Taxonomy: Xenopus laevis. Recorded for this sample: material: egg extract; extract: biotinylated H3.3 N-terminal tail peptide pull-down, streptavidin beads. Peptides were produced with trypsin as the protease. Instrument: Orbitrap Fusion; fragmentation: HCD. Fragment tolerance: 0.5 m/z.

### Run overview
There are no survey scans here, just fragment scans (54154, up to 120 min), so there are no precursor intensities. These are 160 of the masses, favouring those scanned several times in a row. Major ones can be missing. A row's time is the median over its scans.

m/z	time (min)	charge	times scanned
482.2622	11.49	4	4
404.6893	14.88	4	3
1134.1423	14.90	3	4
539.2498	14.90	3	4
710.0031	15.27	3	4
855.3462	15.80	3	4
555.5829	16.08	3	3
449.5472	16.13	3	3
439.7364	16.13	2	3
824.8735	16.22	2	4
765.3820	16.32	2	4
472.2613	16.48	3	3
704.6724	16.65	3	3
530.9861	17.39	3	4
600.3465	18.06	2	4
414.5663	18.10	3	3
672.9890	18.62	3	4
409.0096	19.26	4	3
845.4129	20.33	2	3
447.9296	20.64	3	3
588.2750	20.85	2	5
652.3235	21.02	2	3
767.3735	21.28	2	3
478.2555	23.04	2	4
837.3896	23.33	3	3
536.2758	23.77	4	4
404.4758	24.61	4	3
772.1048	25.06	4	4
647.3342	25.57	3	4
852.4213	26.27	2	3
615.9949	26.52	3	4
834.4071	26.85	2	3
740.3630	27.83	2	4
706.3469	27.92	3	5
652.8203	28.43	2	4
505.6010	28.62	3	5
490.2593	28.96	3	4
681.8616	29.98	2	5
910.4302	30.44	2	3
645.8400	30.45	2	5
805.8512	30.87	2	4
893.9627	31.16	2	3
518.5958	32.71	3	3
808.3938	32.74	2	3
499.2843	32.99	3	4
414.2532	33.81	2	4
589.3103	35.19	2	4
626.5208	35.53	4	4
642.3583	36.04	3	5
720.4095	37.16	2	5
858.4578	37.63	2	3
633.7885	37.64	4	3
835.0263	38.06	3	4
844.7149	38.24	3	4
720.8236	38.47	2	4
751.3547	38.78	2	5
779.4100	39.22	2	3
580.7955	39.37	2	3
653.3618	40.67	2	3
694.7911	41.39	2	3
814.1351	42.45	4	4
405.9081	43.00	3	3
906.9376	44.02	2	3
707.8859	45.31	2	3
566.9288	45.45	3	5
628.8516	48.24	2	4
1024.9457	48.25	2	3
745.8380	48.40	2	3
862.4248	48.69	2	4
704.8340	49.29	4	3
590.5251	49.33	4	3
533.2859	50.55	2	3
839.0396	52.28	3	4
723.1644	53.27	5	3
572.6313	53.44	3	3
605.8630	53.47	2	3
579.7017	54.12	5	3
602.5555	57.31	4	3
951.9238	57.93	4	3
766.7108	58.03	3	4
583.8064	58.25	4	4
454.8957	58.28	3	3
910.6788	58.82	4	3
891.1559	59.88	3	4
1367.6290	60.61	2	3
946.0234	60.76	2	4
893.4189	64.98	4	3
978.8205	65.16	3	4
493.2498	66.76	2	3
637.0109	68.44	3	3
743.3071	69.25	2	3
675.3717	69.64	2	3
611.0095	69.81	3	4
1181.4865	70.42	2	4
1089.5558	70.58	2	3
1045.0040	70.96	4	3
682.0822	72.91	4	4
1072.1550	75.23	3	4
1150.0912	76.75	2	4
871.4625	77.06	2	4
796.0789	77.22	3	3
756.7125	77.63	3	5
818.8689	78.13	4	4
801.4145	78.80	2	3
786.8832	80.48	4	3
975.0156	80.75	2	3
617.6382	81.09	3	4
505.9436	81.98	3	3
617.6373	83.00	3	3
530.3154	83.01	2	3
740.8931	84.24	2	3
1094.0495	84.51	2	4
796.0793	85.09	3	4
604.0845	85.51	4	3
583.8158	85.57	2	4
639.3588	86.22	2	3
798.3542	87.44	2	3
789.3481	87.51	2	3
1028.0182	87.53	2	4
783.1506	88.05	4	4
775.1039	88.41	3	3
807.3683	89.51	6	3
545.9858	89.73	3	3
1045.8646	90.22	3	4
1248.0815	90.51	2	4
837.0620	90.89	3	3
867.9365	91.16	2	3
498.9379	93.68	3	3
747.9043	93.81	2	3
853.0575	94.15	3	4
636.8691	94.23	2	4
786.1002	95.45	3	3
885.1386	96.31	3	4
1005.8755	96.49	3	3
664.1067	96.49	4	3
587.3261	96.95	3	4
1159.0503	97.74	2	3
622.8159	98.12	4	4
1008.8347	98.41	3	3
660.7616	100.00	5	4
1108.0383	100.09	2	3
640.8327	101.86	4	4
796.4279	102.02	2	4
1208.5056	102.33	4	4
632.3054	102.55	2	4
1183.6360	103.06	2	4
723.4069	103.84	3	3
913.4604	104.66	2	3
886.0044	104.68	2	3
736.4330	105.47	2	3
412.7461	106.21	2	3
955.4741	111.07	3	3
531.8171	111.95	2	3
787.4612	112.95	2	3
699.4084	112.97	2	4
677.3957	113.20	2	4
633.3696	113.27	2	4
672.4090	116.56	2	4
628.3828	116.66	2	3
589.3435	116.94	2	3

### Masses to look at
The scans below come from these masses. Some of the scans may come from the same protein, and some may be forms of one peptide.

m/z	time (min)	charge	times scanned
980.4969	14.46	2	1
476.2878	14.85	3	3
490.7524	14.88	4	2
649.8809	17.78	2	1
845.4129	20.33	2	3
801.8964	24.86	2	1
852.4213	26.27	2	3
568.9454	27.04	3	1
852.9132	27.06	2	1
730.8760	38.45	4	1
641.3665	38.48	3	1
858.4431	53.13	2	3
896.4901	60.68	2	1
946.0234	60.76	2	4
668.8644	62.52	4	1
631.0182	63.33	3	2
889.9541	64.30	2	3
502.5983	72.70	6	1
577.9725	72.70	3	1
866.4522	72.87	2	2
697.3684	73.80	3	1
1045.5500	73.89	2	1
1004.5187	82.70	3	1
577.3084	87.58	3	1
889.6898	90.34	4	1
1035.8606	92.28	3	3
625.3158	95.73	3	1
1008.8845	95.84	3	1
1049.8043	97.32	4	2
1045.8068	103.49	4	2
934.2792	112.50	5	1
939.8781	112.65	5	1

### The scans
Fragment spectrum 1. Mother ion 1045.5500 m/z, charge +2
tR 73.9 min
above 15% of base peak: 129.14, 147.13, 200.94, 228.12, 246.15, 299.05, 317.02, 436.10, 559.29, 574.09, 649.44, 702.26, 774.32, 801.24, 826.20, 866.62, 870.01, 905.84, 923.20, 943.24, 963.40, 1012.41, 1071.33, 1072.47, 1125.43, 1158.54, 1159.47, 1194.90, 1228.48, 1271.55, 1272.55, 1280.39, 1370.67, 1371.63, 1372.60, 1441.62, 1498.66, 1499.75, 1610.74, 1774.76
Proposed peptide: SASAFQGAVISPHYDSLLVK (99%)
Matched peaks: y1-18 129.14 | y1 147.13 | y2-18 or b3-18 228.12 | y2 or b3 246.15 | b4-18 299.05 | b4 317.02 | a5 436.10 | y5 559.29 | b6-18 574.09 | b7 649.44 | b8-18 702.26 | b9-18 801.24 | b17^2 866.62 | y17^2 or b18^2 923.20 | b19-18^2 963.40 | y9 1071.33 | y9 isotope 1072.47 | y10 1158.54 | y10 isotope 1159.47 | y11 1271.55 | y11 isotope 1272.55 | y12 1370.67 | y13 1441.62 | y14 1498.66 | y14 isotope 1499.75

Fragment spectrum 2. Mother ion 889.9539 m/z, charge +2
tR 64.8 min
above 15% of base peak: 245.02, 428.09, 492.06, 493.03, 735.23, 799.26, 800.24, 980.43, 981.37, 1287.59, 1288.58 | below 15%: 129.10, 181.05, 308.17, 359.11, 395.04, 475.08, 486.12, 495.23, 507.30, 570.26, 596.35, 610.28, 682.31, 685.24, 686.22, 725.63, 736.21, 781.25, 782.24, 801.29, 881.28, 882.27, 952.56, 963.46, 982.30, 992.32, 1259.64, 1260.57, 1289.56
Proposed peptide: AKPSSVDPVVPPIPM[+15.9949]ND (90%)
Matched peaks: y3 395.04 | y4-17 475.08 | y4 492.06 | y4 isotope 493.03 | b6 570.26 | b7 685.24 | b7 isotope 686.22 | y7-18 781.25 | y7 799.26 | y7 isotope 800.24 | b10-17 963.46 | b10 980.43 | b10 isotope 981.37 | a13 1259.64 | b13 1287.59 | b13 isotope 1288.58

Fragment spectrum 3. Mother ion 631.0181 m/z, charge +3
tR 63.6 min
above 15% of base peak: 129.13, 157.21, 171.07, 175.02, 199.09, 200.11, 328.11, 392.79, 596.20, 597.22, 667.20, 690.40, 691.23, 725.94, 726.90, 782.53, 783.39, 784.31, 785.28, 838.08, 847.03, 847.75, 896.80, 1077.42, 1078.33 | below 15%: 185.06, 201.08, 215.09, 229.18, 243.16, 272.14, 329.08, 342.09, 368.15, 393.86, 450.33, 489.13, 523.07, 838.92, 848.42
Proposed peptide: VVEIAPAAQLDPQLRDR (99%)
Matched peaks: a2 171.07 | y1 175.02 | b2 199.09 | y2-18 272.14 | b3 328.11 | y6^2 392.79 | y7^2 450.33 | b13^2 667.20 | y12^2 690.40 | y13^2 725.94 | y14^2 782.53 | y6 784.31 | y6 isotope 785.28 | y15-18^2 838.08 | y15^2 847.03 | y16^2 896.80

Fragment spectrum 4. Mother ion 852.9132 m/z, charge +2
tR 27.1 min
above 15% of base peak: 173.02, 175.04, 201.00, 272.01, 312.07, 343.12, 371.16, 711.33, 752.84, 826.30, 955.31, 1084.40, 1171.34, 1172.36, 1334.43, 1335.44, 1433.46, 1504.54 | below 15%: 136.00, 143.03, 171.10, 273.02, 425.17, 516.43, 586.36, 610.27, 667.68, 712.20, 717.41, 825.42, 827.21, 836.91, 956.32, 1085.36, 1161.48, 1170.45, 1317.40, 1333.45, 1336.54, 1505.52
Proposed peptide: TVAVYSEQ[+0.9840]DTGQIHR (95%)
Matched peaks: imm(Y) 136.00 | a2 173.02 | y1 175.04 | b2 201.00 | b3 272.01 | y2 312.07 | a4 343.12 | b4 371.16 | y3 425.17 | y10^2 586.36 | y5 610.27 | y11^2 667.68 | y6 711.33 | y12^2 717.41 | y13^2 752.84 | y7 826.30 | y7 isotope 827.21 | y8 955.31 | y8 isotope 956.32 | y9 1084.40 | y9 isotope 1085.36 | y10 1171.34 | y10 isotope 1172.36 | y11-17 1317.40 | y11 1334.43 | y11 isotope 1335.44 | y12 1433.46 | y13 1504.54 | y13 isotope 1505.52

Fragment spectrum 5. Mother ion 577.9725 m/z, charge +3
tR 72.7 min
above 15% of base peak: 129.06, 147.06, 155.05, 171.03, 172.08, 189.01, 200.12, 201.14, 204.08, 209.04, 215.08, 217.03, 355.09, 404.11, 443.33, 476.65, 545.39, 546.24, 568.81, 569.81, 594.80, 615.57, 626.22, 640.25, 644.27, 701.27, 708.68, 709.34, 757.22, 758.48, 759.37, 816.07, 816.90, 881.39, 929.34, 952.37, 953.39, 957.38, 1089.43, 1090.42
Proposed peptide: TDVDLVHAQIHVAEGK (99%)
Matched peaks: y1-18 129.06 | y1 147.06 | a2 189.01 | y2 204.08 | b2 217.03 | y4 404.11 | y9^2 476.65 | y10^2 545.39 | y11^2 594.80 | b11^2 615.57 | y6 640.25 | y13^2 709.34 | y14^2 758.48 | y15^2 816.07 | y8 881.39 | y9 952.37 | y9 isotope 953.39 | y10 1089.43 | y10 isotope 1090.42

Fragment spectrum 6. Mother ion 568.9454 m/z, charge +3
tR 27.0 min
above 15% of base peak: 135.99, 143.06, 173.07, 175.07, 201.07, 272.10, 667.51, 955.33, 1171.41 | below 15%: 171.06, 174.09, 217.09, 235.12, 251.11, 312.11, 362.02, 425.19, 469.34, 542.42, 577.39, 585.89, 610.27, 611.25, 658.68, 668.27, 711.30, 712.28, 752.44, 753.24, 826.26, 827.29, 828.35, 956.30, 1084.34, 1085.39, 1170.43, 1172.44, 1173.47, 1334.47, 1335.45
Same neutral mass as scan 4, at another charge and at about the same time. Shared peaks include scan 4's y5, y6, y7, y8, y9, y10, y11 and y11^2.
Proposed peptide: TVAVYSEQ[+0.9840]DTGQIHR (55%) / TVAVYSEQDTGQ[+0.9840]IHR (40%)
Matched peaks for the leading candidate: imm(Y) 135.99 | a2 173.07 | y1 175.07 | b2 201.07 | b3 272.10 | y2 312.11 | y3 425.19 | y8-18^2 469.34 | y5 610.27 | y11-18^2 658.68 | y11^2 667.51 | y6 711.30 | y7 826.26 | y8 955.33 | y8 isotope 956.30 | y9 1084.34 | y9 isotope 1085.39 | y10 1171.41 | y10 isotope 1172.44 | y11 1334.47 | y11 isotope 1335.45

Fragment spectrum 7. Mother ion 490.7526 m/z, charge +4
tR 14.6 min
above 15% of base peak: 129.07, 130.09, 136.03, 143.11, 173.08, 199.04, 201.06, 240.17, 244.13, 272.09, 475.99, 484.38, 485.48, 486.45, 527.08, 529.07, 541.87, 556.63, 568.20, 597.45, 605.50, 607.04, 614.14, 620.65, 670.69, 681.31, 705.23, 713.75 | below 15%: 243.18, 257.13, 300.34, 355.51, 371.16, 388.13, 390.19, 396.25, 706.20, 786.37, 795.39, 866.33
Against scan 4, this peptide measures about 255.17 Da heavier. Shared peaks include that scan's b2, b3 and b4. Moved by the same mass, divided by the ion's charge: that scan's y10^2 to 713.75 (y12^2 here), y11^2 to 795.39 (y13^2 here).
Proposed peptide: TVAVYSEQDTGQIHRQK (99%)
Matched peaks: y1-18 129.07 | imm(Y) 136.03 | a2 173.08 | b2 201.06 | a3 244.13 | y2-18 257.13 | b3 272.09 | b4 371.16 | y8^2 484.38 | y9^2 541.87 | y4 568.20 | b16^3 or y10^2 605.50 | y11^2 670.69 | y5 681.31 | y12^2 713.75 | y13^2 795.39 | y7 866.33

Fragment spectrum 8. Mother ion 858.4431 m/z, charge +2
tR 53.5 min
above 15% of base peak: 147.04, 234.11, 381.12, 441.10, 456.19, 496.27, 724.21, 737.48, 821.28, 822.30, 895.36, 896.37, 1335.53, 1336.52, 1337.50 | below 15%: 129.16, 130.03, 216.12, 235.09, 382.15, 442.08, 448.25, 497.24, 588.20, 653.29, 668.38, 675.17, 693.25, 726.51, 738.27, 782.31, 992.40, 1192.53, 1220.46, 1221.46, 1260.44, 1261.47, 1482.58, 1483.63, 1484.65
Proposed peptide: IEGRPGATLPPMDFSK (99%)
Matched peaks: y1 147.04 | y2-18 216.12 | y2 234.11 | y3 381.12 | y3 isotope 382.15 | b9^2 448.25 | b4 456.19 | y4 496.27 | a7 653.29 | b13^2 668.38 | y6 724.21 | y14^2 737.48 | b8 782.31 | y7 821.28 | y7 isotope 822.30 | b9 895.36 | b9 isotope 896.37 | b10 992.40 | a12 1192.53 | b12 1220.46 | b12 isotope 1221.46 | y12 1260.44 | y12 isotope 1261.47 | b13 1335.53 | b13 isotope 1336.52 | b14 1482.58 | b14 isotope 1483.63

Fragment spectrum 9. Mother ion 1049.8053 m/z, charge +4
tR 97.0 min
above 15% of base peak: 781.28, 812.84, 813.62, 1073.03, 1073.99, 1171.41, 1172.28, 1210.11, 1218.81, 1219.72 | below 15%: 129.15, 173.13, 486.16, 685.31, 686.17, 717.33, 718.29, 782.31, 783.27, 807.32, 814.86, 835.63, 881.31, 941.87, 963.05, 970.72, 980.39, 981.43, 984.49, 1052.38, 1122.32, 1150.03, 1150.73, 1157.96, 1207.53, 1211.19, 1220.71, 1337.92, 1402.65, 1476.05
Proposed peptide: AKPSSVDPVVPPIPM[+15.9949]NDPPPGFRDILLREGPEGFAQAIR (60%)
Matched peaks: b7 685.31 | b7 isotope 686.17 | y22^3 812.84 | y15^2 835.63 | b9 881.31 | b10 980.39 | b10 isotope 981.43 | y19^2 or y29^3 1073.03 | y32^3 1171.41 | y22^2 1218.81

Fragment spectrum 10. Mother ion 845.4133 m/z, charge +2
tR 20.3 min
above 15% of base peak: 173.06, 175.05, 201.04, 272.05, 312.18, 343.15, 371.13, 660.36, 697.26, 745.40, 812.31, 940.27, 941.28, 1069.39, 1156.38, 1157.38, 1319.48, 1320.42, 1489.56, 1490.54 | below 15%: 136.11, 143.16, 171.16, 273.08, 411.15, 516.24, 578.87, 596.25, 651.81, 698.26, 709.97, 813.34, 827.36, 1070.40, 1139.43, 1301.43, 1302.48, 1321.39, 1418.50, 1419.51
Proposed peptide: TVAVYSEQDTGQVHR (99%)
Matched peaks: imm(Y) 136.11 | a2 173.06 | y1 175.05 | b2 201.04 | b3 272.05 | y2 312.18 | a4 343.15 | b4 371.13 | y3 411.15 | b5-18 516.24 | y10^2 578.87 | y5 596.25 | y11^2 660.36 | y6 697.26 | y6 isotope 698.26 | y12^2 709.97 | y13^2 745.40 | y7 812.31 | y7 isotope 813.34 | y8 940.27 | y8 isotope 941.28 | y9 1069.39 | y9 isotope 1070.40 | y10-17 1139.43 | y10 1156.38 | y10 isotope 1157.38 | y11-18 1301.43 | y11-17 1302.48 | y11 1319.48 | y11 isotope 1320.42 | y12 1418.50 | y12 isotope 1419.51 | y13 1489.56 | y13 isotope 1490.54

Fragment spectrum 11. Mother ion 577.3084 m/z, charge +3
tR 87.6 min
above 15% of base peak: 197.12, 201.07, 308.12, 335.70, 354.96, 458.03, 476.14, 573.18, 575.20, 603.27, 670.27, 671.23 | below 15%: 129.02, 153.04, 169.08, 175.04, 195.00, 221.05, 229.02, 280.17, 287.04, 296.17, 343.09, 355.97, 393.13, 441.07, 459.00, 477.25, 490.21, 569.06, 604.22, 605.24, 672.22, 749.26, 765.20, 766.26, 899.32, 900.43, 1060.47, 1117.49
Proposed peptide: PVVPPIPMNDPPPGFR (99%)
Matched peaks: a2 169.08 | y1 175.04 | b2 197.12 | y5^2 287.04 | b3 296.17 | y6^2 335.70 | b4 393.13 | y8-18^2 441.07 | y4 476.14 | y4 isotope 477.25 | b5 490.21 | y5 573.18 | a6 575.20 | b6 603.27 | b6 isotope 604.22 | y6 670.27 | y6 isotope 671.23 | y8 899.32 | y8 isotope 900.43 | b10 1060.47

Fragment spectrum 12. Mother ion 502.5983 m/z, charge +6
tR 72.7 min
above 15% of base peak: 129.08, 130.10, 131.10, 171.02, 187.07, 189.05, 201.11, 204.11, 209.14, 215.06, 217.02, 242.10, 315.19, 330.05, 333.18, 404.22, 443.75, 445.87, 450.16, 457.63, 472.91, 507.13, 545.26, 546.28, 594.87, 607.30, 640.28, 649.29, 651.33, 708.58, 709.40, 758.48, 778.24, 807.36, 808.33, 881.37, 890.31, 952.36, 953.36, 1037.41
Against scan 5, the neutral mass is about 1278.65 Da heavier. Shared peaks include that scan's y2, y4, y6, y8, y9, y10^2, y11^2 and y14^2.
Proposed peptide: LQVEHTVTEEITDVDLVHAQIHVAEGK (99%)
Matched peaks: y1-18 129.08 | y2-17 187.07 | y2 204.11 | b2 242.10 | y3-18 315.19 | y3 333.18 | y4 404.22 | y13^3 472.91 | y10^2 545.26 | y11^2 594.87 | b5 607.30 | y6 640.28 | y12^2 651.33 | y14^2 758.48 | b7 807.36 | y8 881.37 | y9 952.36 | y9 isotope 953.36 | b9 1037.41

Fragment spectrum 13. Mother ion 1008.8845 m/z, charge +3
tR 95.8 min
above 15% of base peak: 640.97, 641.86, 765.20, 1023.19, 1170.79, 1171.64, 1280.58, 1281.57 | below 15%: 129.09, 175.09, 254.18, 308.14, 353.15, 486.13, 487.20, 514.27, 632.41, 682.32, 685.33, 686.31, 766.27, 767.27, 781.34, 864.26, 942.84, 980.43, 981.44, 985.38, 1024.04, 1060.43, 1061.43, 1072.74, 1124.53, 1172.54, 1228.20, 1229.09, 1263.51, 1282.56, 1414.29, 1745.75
Proposed peptide: AKPSSVDPVVPPIPMNDPPPGFRDILLR (90%)
Matched peaks: y1 175.09 | y4 514.27 | y11^2 640.97 | y18^3 682.32 | b7 685.33 | b7 isotope 686.31 | b8-17 765.20 | b8-17 isotope 766.27 | b10 980.43 | b10 isotope 981.44 | y27^3 985.38 | y18^2 1023.19 | b11-17 1060.43 | b11-17 isotope 1061.43 | y19^2 1072.74 | y21^2 1170.79 | y22^2 1228.20 | y11-17 1263.51 | y11 1280.58 | y11 isotope 1281.57

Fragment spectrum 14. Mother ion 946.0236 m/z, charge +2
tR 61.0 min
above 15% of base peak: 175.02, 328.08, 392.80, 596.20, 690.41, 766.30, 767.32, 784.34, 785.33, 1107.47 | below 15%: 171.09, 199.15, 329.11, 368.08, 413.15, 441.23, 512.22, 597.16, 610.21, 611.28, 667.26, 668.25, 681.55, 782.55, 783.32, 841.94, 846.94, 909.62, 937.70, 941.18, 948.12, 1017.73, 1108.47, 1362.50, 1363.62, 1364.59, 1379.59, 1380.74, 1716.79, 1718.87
The same neutral mass as scan 3, in a different charge state, but 3 min earlier. The peaks in common include scan 3's b2, b3, y1, y6, y12^2, y14^2 and y15^2.
Proposed peptide: VVEIAPAAQLDPQLRDR (90%)
Matched peaks: a2 171.09 | y1 175.02 | b2 199.15 | b3 328.08 | a4 413.15 | b4 441.23 | b5 512.22 | y12-18^2 681.55 | y12^2 690.41 | y6-18 766.30 | y14^2 782.55 | y6 784.34 | y6 isotope 785.33 | y15^2 846.94 | p-17^2 937.70 | b11 1107.47 | b11 isotope 1108.47 | y12 1379.59 | y12 isotope 1380.74 | b16 1716.79

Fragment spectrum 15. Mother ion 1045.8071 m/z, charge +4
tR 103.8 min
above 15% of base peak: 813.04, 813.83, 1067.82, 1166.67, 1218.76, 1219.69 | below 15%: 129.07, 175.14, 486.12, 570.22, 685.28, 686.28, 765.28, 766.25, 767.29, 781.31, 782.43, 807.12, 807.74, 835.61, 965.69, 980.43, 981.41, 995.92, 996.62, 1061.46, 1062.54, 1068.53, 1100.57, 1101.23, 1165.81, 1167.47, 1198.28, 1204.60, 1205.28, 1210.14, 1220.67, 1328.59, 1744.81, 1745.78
Compared with scan 13, this peptide measures about 1155.57 Da heavier. Shared peaks include that scan's b7, b10 and y1. Shifted by that mass, divided by the ion's charge: scan 13's y11^2 to 1218.76 (y22^2 here), y18^3 to 1067.82 (y29^3 here).
Proposed peptide: AKPSSVDPVVPPIPMNDPPPGFRDILLREGPEGFAQAIR (60%)
Matched peaks: y1 175.14 | b7 685.28 | b7 isotope 686.28 | b8-17 765.28 | b8-17 isotope 766.25 | y22^3 813.04 | y15^2 835.61 | b10 980.43 | b10 isotope 981.41 | y29^3 1067.82 | y33^3 1204.60 | y22^2 1218.76 | b17 1744.81 | b17 isotope 1745.78

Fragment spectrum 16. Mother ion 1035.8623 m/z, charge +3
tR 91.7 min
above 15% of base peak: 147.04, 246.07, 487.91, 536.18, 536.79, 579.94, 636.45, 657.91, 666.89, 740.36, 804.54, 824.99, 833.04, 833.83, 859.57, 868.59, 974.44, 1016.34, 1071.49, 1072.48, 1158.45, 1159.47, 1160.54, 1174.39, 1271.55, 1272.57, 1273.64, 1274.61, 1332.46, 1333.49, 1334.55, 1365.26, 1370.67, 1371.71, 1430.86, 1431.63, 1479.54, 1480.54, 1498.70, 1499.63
Compared with scan 1, this peptide measures about 1015.48 Da heavier. Shared peaks include that scan's y1, y9, y10, y11, y12 and y14. Moved by the same mass: scan 1's b4 to 1332.46 (b14 here).
Proposed peptide: SGEGMGIRLDSASAFQGAVISPHYDSLLVK (99%)
Matched peaks: y1 147.04 | y2 246.07 | y8^2 487.91 | y9^2 536.18 | y10^2 579.94 | y11^2 636.45 | b14^2 666.89 | b15^2 740.36 | b16^2 804.54 | b17^2 833.04 | b18-18^2 859.57 | b18^2 868.59 | y8 974.44 | b10 1016.34 | y9 1071.49 | y9 isotope 1072.48 | y10 1158.45 | b12 1174.39 | y11 1271.55 | y11 isotope 1272.57 | b14 1332.46 | b14 isotope 1333.49 | b27-18^2 1365.26 | y12 1370.67 | y12 isotope 1371.71 | b28^2 1430.86 | b15 1479.54 | b29^2 1480.54 | y14 1498.70 | y14 isotope 1499.63

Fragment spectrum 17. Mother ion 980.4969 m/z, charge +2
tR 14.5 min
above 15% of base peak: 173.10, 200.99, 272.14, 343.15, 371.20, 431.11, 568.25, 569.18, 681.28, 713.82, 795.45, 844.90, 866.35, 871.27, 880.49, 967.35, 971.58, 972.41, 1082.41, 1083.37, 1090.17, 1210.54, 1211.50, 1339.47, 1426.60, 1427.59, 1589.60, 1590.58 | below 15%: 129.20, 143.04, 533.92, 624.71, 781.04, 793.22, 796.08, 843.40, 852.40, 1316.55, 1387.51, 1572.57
The same neutral mass as scan 7, in a different charge state and at about the same time. The peaks in common include that scan's b2, b3, b4, y4, y5, y7, y12^2 and y13^2.
Proposed peptide: TVAVYSEQDTGQIHRQK (99%)
Matched peaks: a2 173.10 | b2 200.99 | b3 272.14 | a4 343.15 | b4 371.20 | y3 431.11 | y4 568.25 | y5 681.28 | y12^2 713.82 | y13^2 795.45 | b15^2 843.40 | y14^2 844.90 | y7 866.35 | y15-18^2 871.27 | y15^2 880.49 | y8 967.35 | p-18^2 971.58 | y9 1082.41 | y10 1210.54 | y10 isotope 1211.50 | y11 1339.47 | y12 1426.60 | y12 isotope 1427.59 | y13-17 1572.57 | y13 1589.60 | y13 isotope 1590.58

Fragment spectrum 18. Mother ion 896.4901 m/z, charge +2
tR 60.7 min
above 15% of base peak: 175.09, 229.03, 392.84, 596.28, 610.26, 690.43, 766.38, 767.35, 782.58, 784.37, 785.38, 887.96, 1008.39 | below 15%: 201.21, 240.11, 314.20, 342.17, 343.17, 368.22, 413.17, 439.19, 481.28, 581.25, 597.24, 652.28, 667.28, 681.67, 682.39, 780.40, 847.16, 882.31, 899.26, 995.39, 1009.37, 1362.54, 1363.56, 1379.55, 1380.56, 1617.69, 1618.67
Relative to scan 3, this peptide measures about 99.07 Da lighter. Recurring here: that scan's y1, y6, y12^2, y14^2 and y15^2. Shifted by that mass: scan 3's b3 to 229.03 (b2 here).
Proposed peptide: VEIAPAAQLDPQLRDR (99%)
Matched peaks: y1 175.09 | a2 201.21 | b2 229.03 | a3 314.20 | b3 342.17 | b4 413.17 | b6 581.25 | b7 652.28 | y12^2 690.43 | y6-18 766.38 | b8 780.40 | y14^2 782.58 | y6 784.37 | y6 isotope 785.38 | y15^2 847.16 | y7-17 882.31 | y7 899.26 | y8-17 995.39 | b10 1008.39 | b10 isotope 1009.37 | y12 1379.55 | y12 isotope 1380.56 | b15 1617.69

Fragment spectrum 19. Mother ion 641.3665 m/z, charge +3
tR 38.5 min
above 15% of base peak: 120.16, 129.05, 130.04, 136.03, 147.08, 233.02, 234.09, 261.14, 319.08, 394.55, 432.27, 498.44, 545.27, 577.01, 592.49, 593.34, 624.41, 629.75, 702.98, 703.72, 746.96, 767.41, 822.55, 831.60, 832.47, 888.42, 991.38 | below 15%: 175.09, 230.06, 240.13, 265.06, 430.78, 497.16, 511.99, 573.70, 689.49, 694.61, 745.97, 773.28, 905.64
Proposed peptide: FIEKPRHIEVQILGDK (90%)
Matched peaks: imm(F) 120.16 | y1-18 129.05 | y1 147.08 | a2 233.02 | b2 261.14 | y3 319.08 | y4 432.27 | y5 545.27 | y15^3 592.49 | b11^2 689.49 | y12^2 702.98 | b12^2 745.97 | y13^2 767.41 | y14^2 831.60 | b15^2 or y15^2 888.42

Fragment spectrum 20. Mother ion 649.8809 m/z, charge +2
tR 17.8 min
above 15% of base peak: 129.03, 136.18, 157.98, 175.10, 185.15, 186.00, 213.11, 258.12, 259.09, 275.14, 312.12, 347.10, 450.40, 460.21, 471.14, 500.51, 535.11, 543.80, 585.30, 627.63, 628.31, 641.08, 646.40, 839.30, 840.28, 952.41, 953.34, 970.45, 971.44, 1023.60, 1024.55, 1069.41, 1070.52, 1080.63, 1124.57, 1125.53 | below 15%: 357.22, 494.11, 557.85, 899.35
Proposed peptide: VLVANRGEIATR (99%)
Matched peaks: y1-17 157.98 | y1 175.10 | a2 185.15 | b2 213.11 | y2-18 258.12 | b3 312.12 | y3 347.10 | y4 460.21 | y9^2 494.11 | y10^2 543.80 | y6-18 628.31 | p-18^2 641.08 | y6 646.40 | b8 839.30 | b8 isotope 840.28 | y8-17 899.35 | b9 952.41 | b9 isotope 953.34 | b10 1023.60 | b10 isotope 1024.55 | b11 1124.57 | b11 isotope 1125.53

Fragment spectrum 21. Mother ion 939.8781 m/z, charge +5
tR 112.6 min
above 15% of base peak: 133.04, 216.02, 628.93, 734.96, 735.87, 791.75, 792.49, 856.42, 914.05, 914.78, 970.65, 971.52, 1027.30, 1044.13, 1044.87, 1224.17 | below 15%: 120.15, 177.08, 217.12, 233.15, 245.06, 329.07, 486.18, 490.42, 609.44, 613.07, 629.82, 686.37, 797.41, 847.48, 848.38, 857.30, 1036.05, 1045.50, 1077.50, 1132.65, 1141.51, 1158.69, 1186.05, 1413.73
Proposed peptide: TNIPFLQNVLNNNQFLHGTVDTQFIDENPDLFNLRPVQNR (90%)
Matched peaks: imm(F) 120.15 | b2 216.02 | b3 329.07 | y5 613.07 | y10^2 628.93 | b6 686.37 | y12^2 734.96 | y13^2 791.75 | b7-17 797.41 | y14^2 856.42 | y15^2 914.05 | y16^2 970.65 | b9 1027.30 | y17^2 1044.13 | y19^2 1158.69 | y30^3 1186.05

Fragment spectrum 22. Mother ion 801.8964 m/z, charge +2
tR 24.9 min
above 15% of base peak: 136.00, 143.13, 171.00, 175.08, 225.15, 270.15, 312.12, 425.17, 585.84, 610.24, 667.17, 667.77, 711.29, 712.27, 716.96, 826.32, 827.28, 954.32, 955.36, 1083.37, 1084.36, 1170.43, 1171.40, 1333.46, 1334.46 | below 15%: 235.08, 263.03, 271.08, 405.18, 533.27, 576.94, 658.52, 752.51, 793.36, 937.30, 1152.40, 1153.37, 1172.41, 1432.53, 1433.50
Relative to scan 4, the neutral mass is about 102.03 Da lighter. Shared peaks include that scan's y1, y2, y3, y5, y6, y7, y12^2 and y13^2.
Proposed peptide: VAVYSEQDTGQIHR (99%)
Matched peaks: imm(Y) 136.00 | a2 143.13 | b2 171.00 | y1 175.08 | b3 270.15 | y2 312.12 | a4 405.18 | y3 425.17 | y9-18^2 533.27 | y10^2 585.84 | y5 610.24 | y11^2 667.17 | y6 711.29 | y6 isotope 712.27 | y12^2 716.96 | y13^2 752.51 | y7 826.32 | y7 isotope 827.28 | y8-17 937.30 | y8 954.32 | y8 isotope 955.36 | y9 1083.37 | y9 isotope 1084.36 | y10-18 1152.40 | y10-17 1153.37 | y10 1170.43 | y10 isotope 1171.40 | y11 1333.46 | y11 isotope 1334.46 | y12 1432.53 | y12 isotope 1433.50

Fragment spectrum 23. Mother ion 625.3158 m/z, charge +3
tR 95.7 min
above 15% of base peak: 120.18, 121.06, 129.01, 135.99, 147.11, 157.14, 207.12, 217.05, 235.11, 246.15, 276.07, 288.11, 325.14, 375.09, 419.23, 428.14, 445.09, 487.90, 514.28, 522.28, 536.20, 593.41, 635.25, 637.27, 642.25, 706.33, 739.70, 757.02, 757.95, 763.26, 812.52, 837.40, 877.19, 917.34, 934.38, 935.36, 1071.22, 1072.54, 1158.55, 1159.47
Proposed peptide: AYSEALSAFGNGALFVEK (99%)
Matched peaks: imm(F) 120.18 | y1-18 129.01 | imm(Y) 135.99 | y1 147.11 | a2 207.12 | b2-18 217.05 | b2 235.11 | y2 276.07 | y3 375.09 | y4 522.28 | y5 or b6 635.25 | y6 706.33 | y7 763.26 | y8 877.19 | y9-17 917.34 | y9 934.38 | y9 isotope 935.36

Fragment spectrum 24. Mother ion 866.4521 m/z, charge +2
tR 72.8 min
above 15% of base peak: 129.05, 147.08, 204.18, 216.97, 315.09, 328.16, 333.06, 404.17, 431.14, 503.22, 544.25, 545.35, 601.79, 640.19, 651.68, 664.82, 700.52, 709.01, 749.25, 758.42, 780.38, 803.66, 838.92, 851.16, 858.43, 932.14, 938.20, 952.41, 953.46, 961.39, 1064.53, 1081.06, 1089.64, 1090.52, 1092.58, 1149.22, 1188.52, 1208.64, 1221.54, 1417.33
The same neutral mass as scan 5, at another charge and at about the same time. The peaks in common include that scan's y2, y4, y6, y9, y10, y10^2, y13^2 and y14^2.
Proposed peptide: TDVDLVHAQIHVAEGK (99%)
Matched peaks: y1-18 129.05 | y1 147.08 | y2 204.18 | b2 216.97 | y3 333.06 | y4 404.17 | b4 431.14 | y5 503.22 | b5 544.25 | y10^2 545.35 | y6 640.19 | y12^2 651.68 | b12^2 664.82 | b13^2 700.52 | y13^2 709.01 | y14^2 758.42 | b7 780.38 | b8 851.16 | p-17^2 858.43 | y9 952.41 | y9 isotope 953.46 | b9-18 961.39 | y10 1089.64 | y10 isotope 1090.52 | b10 1092.58 | y11 1188.52

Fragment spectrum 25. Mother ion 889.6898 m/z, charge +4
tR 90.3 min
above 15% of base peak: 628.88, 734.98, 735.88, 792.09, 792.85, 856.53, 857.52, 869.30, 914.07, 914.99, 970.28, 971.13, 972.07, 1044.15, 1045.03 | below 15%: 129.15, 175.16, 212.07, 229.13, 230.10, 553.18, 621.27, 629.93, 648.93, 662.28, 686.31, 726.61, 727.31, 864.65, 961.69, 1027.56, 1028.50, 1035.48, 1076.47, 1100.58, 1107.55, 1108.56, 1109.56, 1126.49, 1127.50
Compared with scan 21, the neutral mass is about 1139.62 Da lighter. Recurring here: that scan's y10^2, y12^2, y13^2, y15^2, y16^2 and y17^2.
Proposed peptide: NNNQFLHGTVDTQFIDENPDLFNLRPVQNR (90%)
Matched peaks: y1 175.16 | b2-17 212.07 | b2 229.13 | b11^2 621.27 | y10^2 628.88 | y11^2 686.31 | y12^2 734.98 | y13^2 792.09 | y14^2 or b15-18^2 856.53 | y15^2 914.07 | y16-18^2 961.69 | y16^2 970.28 | y17^2 1044.15 | b10-18 1107.55 | b10-17 or y18^2 1108.56 | y9-17 1126.49 | y9-17 isotope 1127.50

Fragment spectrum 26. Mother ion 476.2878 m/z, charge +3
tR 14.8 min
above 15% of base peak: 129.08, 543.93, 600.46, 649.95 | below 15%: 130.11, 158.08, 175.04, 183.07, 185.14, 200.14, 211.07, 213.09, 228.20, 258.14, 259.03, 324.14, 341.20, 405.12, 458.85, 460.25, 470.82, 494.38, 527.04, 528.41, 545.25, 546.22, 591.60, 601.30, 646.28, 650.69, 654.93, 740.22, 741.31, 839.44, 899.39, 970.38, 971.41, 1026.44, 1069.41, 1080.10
Relative to scan 20, this peptide measures about 128.09 Da heavier. Recurring here: scan 20's y1, y4, y6 and y10^2. Moved by the same mass: that scan's b2 to 341.20 (b3 here).
Proposed peptide: KVLVANRGEIATR (99%)
Matched peaks: y1-17 158.08 | y1 175.04 | b2-17 211.07 | b2 228.20 | y2-18 258.14 | y2-17 259.03 | b3 341.20 | y8^2 458.85 | y4 460.25 | y9^2 or b5-17 494.38 | y10^2 543.93 | y11^2 600.46 | y6 646.28 | y12^2 649.95 | y8-17 899.39 | y9-17 970.38

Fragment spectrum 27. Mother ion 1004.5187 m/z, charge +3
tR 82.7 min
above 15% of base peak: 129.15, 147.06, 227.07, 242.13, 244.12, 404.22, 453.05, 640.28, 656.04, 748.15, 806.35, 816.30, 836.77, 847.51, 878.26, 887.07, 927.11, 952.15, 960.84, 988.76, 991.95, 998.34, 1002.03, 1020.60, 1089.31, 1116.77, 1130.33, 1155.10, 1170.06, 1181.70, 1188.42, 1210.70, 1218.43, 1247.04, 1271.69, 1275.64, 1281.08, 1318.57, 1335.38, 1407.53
Proposed peptide: LQVEHTVTEEITDVDLVHAQIHVAEGK with an M+1 precursor (35%)
Matched peaks: y1 147.06 | b2 242.13 | y4 or b7^2 404.22 | y6 640.28 | b13^2 748.15 | y15^2 816.30 | b22^3 836.77 | y9 952.15 | p-18^3 998.34 | y10 1089.31 | y11 1188.42 | y24^2 1335.38

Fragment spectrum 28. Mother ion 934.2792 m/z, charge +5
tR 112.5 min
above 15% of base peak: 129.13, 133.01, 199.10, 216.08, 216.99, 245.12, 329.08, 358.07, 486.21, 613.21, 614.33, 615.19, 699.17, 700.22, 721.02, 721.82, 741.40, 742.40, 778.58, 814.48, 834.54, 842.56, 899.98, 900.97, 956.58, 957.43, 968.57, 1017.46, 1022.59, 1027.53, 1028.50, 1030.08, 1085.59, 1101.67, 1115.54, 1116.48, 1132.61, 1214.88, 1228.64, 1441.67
Proposed peptide: TNIPFLQNVLNNNQFLHGTVDTQFIDENPDLFNLKPVQNR (90%)
Matched peaks: b2-17 199.10 | b2 216.08 | b3 329.08 | y5 613.21 | y5 isotope 614.33 | y12^2 721.02 | y6 741.40 | b7 814.48 | y14^2 842.56 | y15^2 899.98 | y16^2 956.58 | y8 968.57 | b9 1027.53 | b9 isotope 1028.50 | y17^2 1030.08 | y9 1115.54 | y9 isotope 1116.48 | y10 1228.64

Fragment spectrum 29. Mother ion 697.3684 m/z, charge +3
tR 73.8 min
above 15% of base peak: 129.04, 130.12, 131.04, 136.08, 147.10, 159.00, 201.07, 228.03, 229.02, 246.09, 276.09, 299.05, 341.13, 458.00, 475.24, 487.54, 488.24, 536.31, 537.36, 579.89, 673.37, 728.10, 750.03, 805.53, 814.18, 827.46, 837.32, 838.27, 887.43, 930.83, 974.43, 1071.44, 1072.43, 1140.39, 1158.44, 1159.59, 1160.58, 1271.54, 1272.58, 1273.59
Same neutral mass as scan 1, in a different charge state and at about the same time. Shared peaks include scan 1's y1, y9, y10 and y11.
Proposed peptide: SASAFQGAVISPHYDSLLVK (99%)
Matched peaks: y1-18 129.04 | a2 131.04 | imm(Y) 136.08 | y1 147.10 | b2 159.00 | y2-18 or b3-18 228.03 | y2 or b3 246.09 | b4-18 299.05 | y3-18 341.13 | b10-18^2 or y12^3 458.00 | y8^2 488.24 | y9^2 536.31 | y10^2 579.89 | y14^2 750.03 | y15^2 814.18 | y7 837.32 | y16^2 887.43 | y8 974.43 | y9 1071.44 | y9 isotope 1072.43 | y10 1158.44 | y10 isotope 1159.59 | y11 1271.54

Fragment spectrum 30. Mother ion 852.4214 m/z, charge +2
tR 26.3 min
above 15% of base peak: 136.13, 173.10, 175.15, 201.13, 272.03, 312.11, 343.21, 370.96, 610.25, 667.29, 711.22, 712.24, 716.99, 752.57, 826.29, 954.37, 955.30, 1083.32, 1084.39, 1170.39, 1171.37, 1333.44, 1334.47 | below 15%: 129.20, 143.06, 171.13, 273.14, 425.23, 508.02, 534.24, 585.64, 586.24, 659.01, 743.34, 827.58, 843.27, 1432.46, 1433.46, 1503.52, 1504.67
Compared with scan 4, this peptide measures about 0.98 Da lighter. The peaks in common include that scan's y2, y3, y5, y6, y7, y11^2, y12^2 and y13^2.
Proposed peptide: TVAVYSEQDTGQIHR (99%)
Matched peaks: imm(Y) 136.13 | a2 173.10 | y1 175.15 | b2 201.13 | b3 272.03 | y2 312.11 | a4 343.21 | b4 370.96 | y3 425.23 | b5 534.24 | y10^2 585.64 | y5 610.25 | y11^2 667.29 | y6 711.22 | y6 isotope 712.24 | y12^2 716.99 | y13-18^2 743.34 | y13^2 752.57 | y7 826.29 | p-18^2 843.27 | y8 954.37 | y8 isotope 955.30 | y9 1083.32 | y9 isotope 1084.39 | y10 1170.39 | y10 isotope 1171.37 | y11 1333.44 | y11 isotope 1334.47 | y12 1432.46 | y12 isotope 1433.46 | y13 1503.52 | y13 isotope 1504.67

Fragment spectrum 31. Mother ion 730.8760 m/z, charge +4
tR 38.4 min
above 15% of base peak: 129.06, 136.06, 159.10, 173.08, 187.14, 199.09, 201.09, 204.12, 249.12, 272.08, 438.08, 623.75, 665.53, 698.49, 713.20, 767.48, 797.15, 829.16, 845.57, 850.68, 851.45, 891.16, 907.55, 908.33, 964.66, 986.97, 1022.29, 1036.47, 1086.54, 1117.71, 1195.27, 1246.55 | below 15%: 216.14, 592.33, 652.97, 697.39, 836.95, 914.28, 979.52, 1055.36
Relative to scan 7, this peptide measures about 960.49 Da heavier. Recurring here: scan 7's b2 and b3. Shifted by that mass, divided by the ion's charge: scan 7's y8^2 to 964.66 (y17^2 here), y9^2 to 1022.29 (y18^2 here).
Proposed peptide: TVAVYSEQDTGQIHRQKADEAYLIGK (99%)
Matched peaks: y1-18 129.06 | imm(Y) 136.06 | y3^2 159.10 | a2 173.08 | y2-17 187.14 | b2 201.09 | y2 204.12 | b3 272.08 | y20^3 767.48 | b16^2 907.55 | y16^2 914.28 | y17^2 964.66 | y9 979.52 | y18^2 1022.29 | y19^2 1086.54 | b22^2 1246.55

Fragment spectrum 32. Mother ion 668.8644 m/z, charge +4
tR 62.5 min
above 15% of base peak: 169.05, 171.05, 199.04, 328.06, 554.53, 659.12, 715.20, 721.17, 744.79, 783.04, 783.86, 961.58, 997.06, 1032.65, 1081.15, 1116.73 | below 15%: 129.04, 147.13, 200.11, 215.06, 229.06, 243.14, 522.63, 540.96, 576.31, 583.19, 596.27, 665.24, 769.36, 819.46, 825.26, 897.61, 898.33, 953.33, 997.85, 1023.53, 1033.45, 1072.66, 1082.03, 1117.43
Proposed peptide: VVEIAPAAQLDPQ[+0.9840]LRDRLTHDSVK (40%) / VVEIAPAAQ[+0.9840]LDPQLRDRLTHDSVK (35%)
Matched peaks for the leading candidate: y1-18 129.04 | y1 147.13 | a2 171.05 | b2 199.04 | y2-17 229.06 | b3 328.06 | y13^3 522.63 | b11^2 554.53 | y17^3 665.24 | y19^3 721.17 | y20^3 744.79 | y15^2 897.61 | y16^2 961.58 | y17^2 997.06 | y18-18^2 1023.53 | y18^2 1032.65 | y19^2 1081.15 | y20^2 1116.73

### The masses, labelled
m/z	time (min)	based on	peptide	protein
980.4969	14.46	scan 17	TVAVYSEQDTGQIHRQK	Pyruvate carboxylase (A0A1L8GCZ4)
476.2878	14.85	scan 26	KVLVANRGEIATR	Pyruvate carboxylase (A0A1L8GCZ4)
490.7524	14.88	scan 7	TVAVYSEQDTGQIHRQK	Pyruvate carboxylase (A0A1L8GCZ4)
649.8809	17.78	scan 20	VLVANRGEIATR	Pyruvate carboxylase (A0A1L8GCZ4)
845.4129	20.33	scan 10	TVAVYSEQDTGQVHR	a variant or close relative of Pyruvate carboxylase (A0A1L8GCZ4)
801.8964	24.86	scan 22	VAVYSEQDTGQIHR	Pyruvate carboxylase (A0A1L8GCZ4)
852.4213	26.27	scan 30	TVAVYSEQDTGQIHR	Pyruvate carboxylase (A0A1L8GCZ4)
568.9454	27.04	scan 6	TVAVYSEQ[+0.9840]DTGQIHR (site uncertain)	Pyruvate carboxylase (A0A1L8GCZ4)
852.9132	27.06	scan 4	TVAVYSEQ[+0.9840]DTGQIHR	Pyruvate carboxylase (A0A1L8GCZ4)
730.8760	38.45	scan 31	TVAVYSEQDTGQIHRQKADEAYLIGK	Pyruvate carboxylase (A0A1L8GCZ4)
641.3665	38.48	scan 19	FIEKPRHIEVQILGDK	Pyruvate carboxylase (A0A1L8GCZ4)
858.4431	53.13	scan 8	IEGRPGATLPPMDFSK	a variant or close relative of Pyruvate carboxylase (A0A1L8GCZ4)
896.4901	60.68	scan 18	VEIAPAAQLDPQLRDR	Pyruvate carboxylase (A0A1L8GCZ4)
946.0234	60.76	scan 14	VVEIAPAAQLDPQLRDR	Pyruvate carboxylase (A0A1L8GCZ4)
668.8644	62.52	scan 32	VVEIAPAAQLDPQ[+0.9840]LRDRLTHDSVK (only a guess)	Pyruvate carboxylase (A0A1L8GCZ4), if the peptide is right
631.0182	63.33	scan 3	VVEIAPAAQLDPQLRDR	Pyruvate carboxylase (A0A1L8GCZ4)
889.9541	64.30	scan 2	AKPSSVDPVVPPIPM[+15.9949]ND	Pyruvate carboxylase (A0A1L8GCZ4)
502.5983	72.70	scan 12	LQVEHTVTEEITDVDLVHAQIHVAEGK	Pyruvate carboxylase (A0A1L8GCZ4)
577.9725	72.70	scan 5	TDVDLVHAQIHVAEGK	Pyruvate carboxylase (A0A1L8GCZ4)
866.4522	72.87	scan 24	TDVDLVHAQIHVAEGK	Pyruvate carboxylase (A0A1L8GCZ4)
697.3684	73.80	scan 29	SASAFQGAVISPHYDSLLVK	Pyruvate carboxylase (A0A1L8GCZ4)
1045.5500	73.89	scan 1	SASAFQGAVISPHYDSLLVK	Pyruvate carboxylase (A0A1L8GCZ4)
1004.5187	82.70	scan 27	LQVEHTVTEEITDVDLVHAQIHVAEGK with an M+1 precursor (only a guess)	Pyruvate carboxylase (A0A1L8GCZ4), if the peptide is right
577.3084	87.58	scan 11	PVVPPIPMNDPPPGFR	Pyruvate carboxylase (A0A1L8GCZ4)
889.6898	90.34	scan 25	NNNQFLHGTVDTQFIDENPDLFNLRPVQNR	Pyruvate carboxylase (A0A1L8GCZ4)
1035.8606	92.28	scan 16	SGEGMGIRLDSASAFQGAVISPHYDSLLVK	Pyruvate carboxylase (A0A1L8GCZ4)
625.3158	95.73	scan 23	AYSEALSAFGNGALFVEK	Pyruvate carboxylase (A0A1L8GCZ4)
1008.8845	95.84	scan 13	AKPSSVDPVVPPIPMNDPPPGFRDILLR	Pyruvate carboxylase (A0A1L8GCZ4)
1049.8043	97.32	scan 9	AKPSSVDPVVPPIPM[+15.9949]NDPPPGFRDILLREGPEGFAQAIR (uncertain)	Pyruvate carboxylase (A0A1L8GCZ4), if the peptide is right
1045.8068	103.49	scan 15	AKPSSVDPVVPPIPMNDPPPGFRDILLREGPEGFAQAIR (uncertain)	Pyruvate carboxylase (A0A1L8GCZ4), if the peptide is right
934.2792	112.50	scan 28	TNIPFLQNVLNNNQFLHGTVDTQFIDENPDLFNLKPVQNR	a variant or close relative of Pyruvate carboxylase (A0A1L8GCZ4)
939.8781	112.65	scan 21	TNIPFLQNVLNNNQFLHGTVDTQFIDENPDLFNLRPVQNR	Pyruvate carboxylase (A0A1L8GCZ4)

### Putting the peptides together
- Scans 1, 2, 3, 4, 5, 6, 7, 8, 10, 11, 12, 13, 14, 16, 17, 18, 19, 20, 21, 22, 23, 24, 25, 26, 28, 29, 30 and 31: 22 peptides of Pyruvate carboxylase (LOC108715122, A0A1L8GCZ4) or of its close relatives. Scans 9, 15, 27 and 32 may belong here too.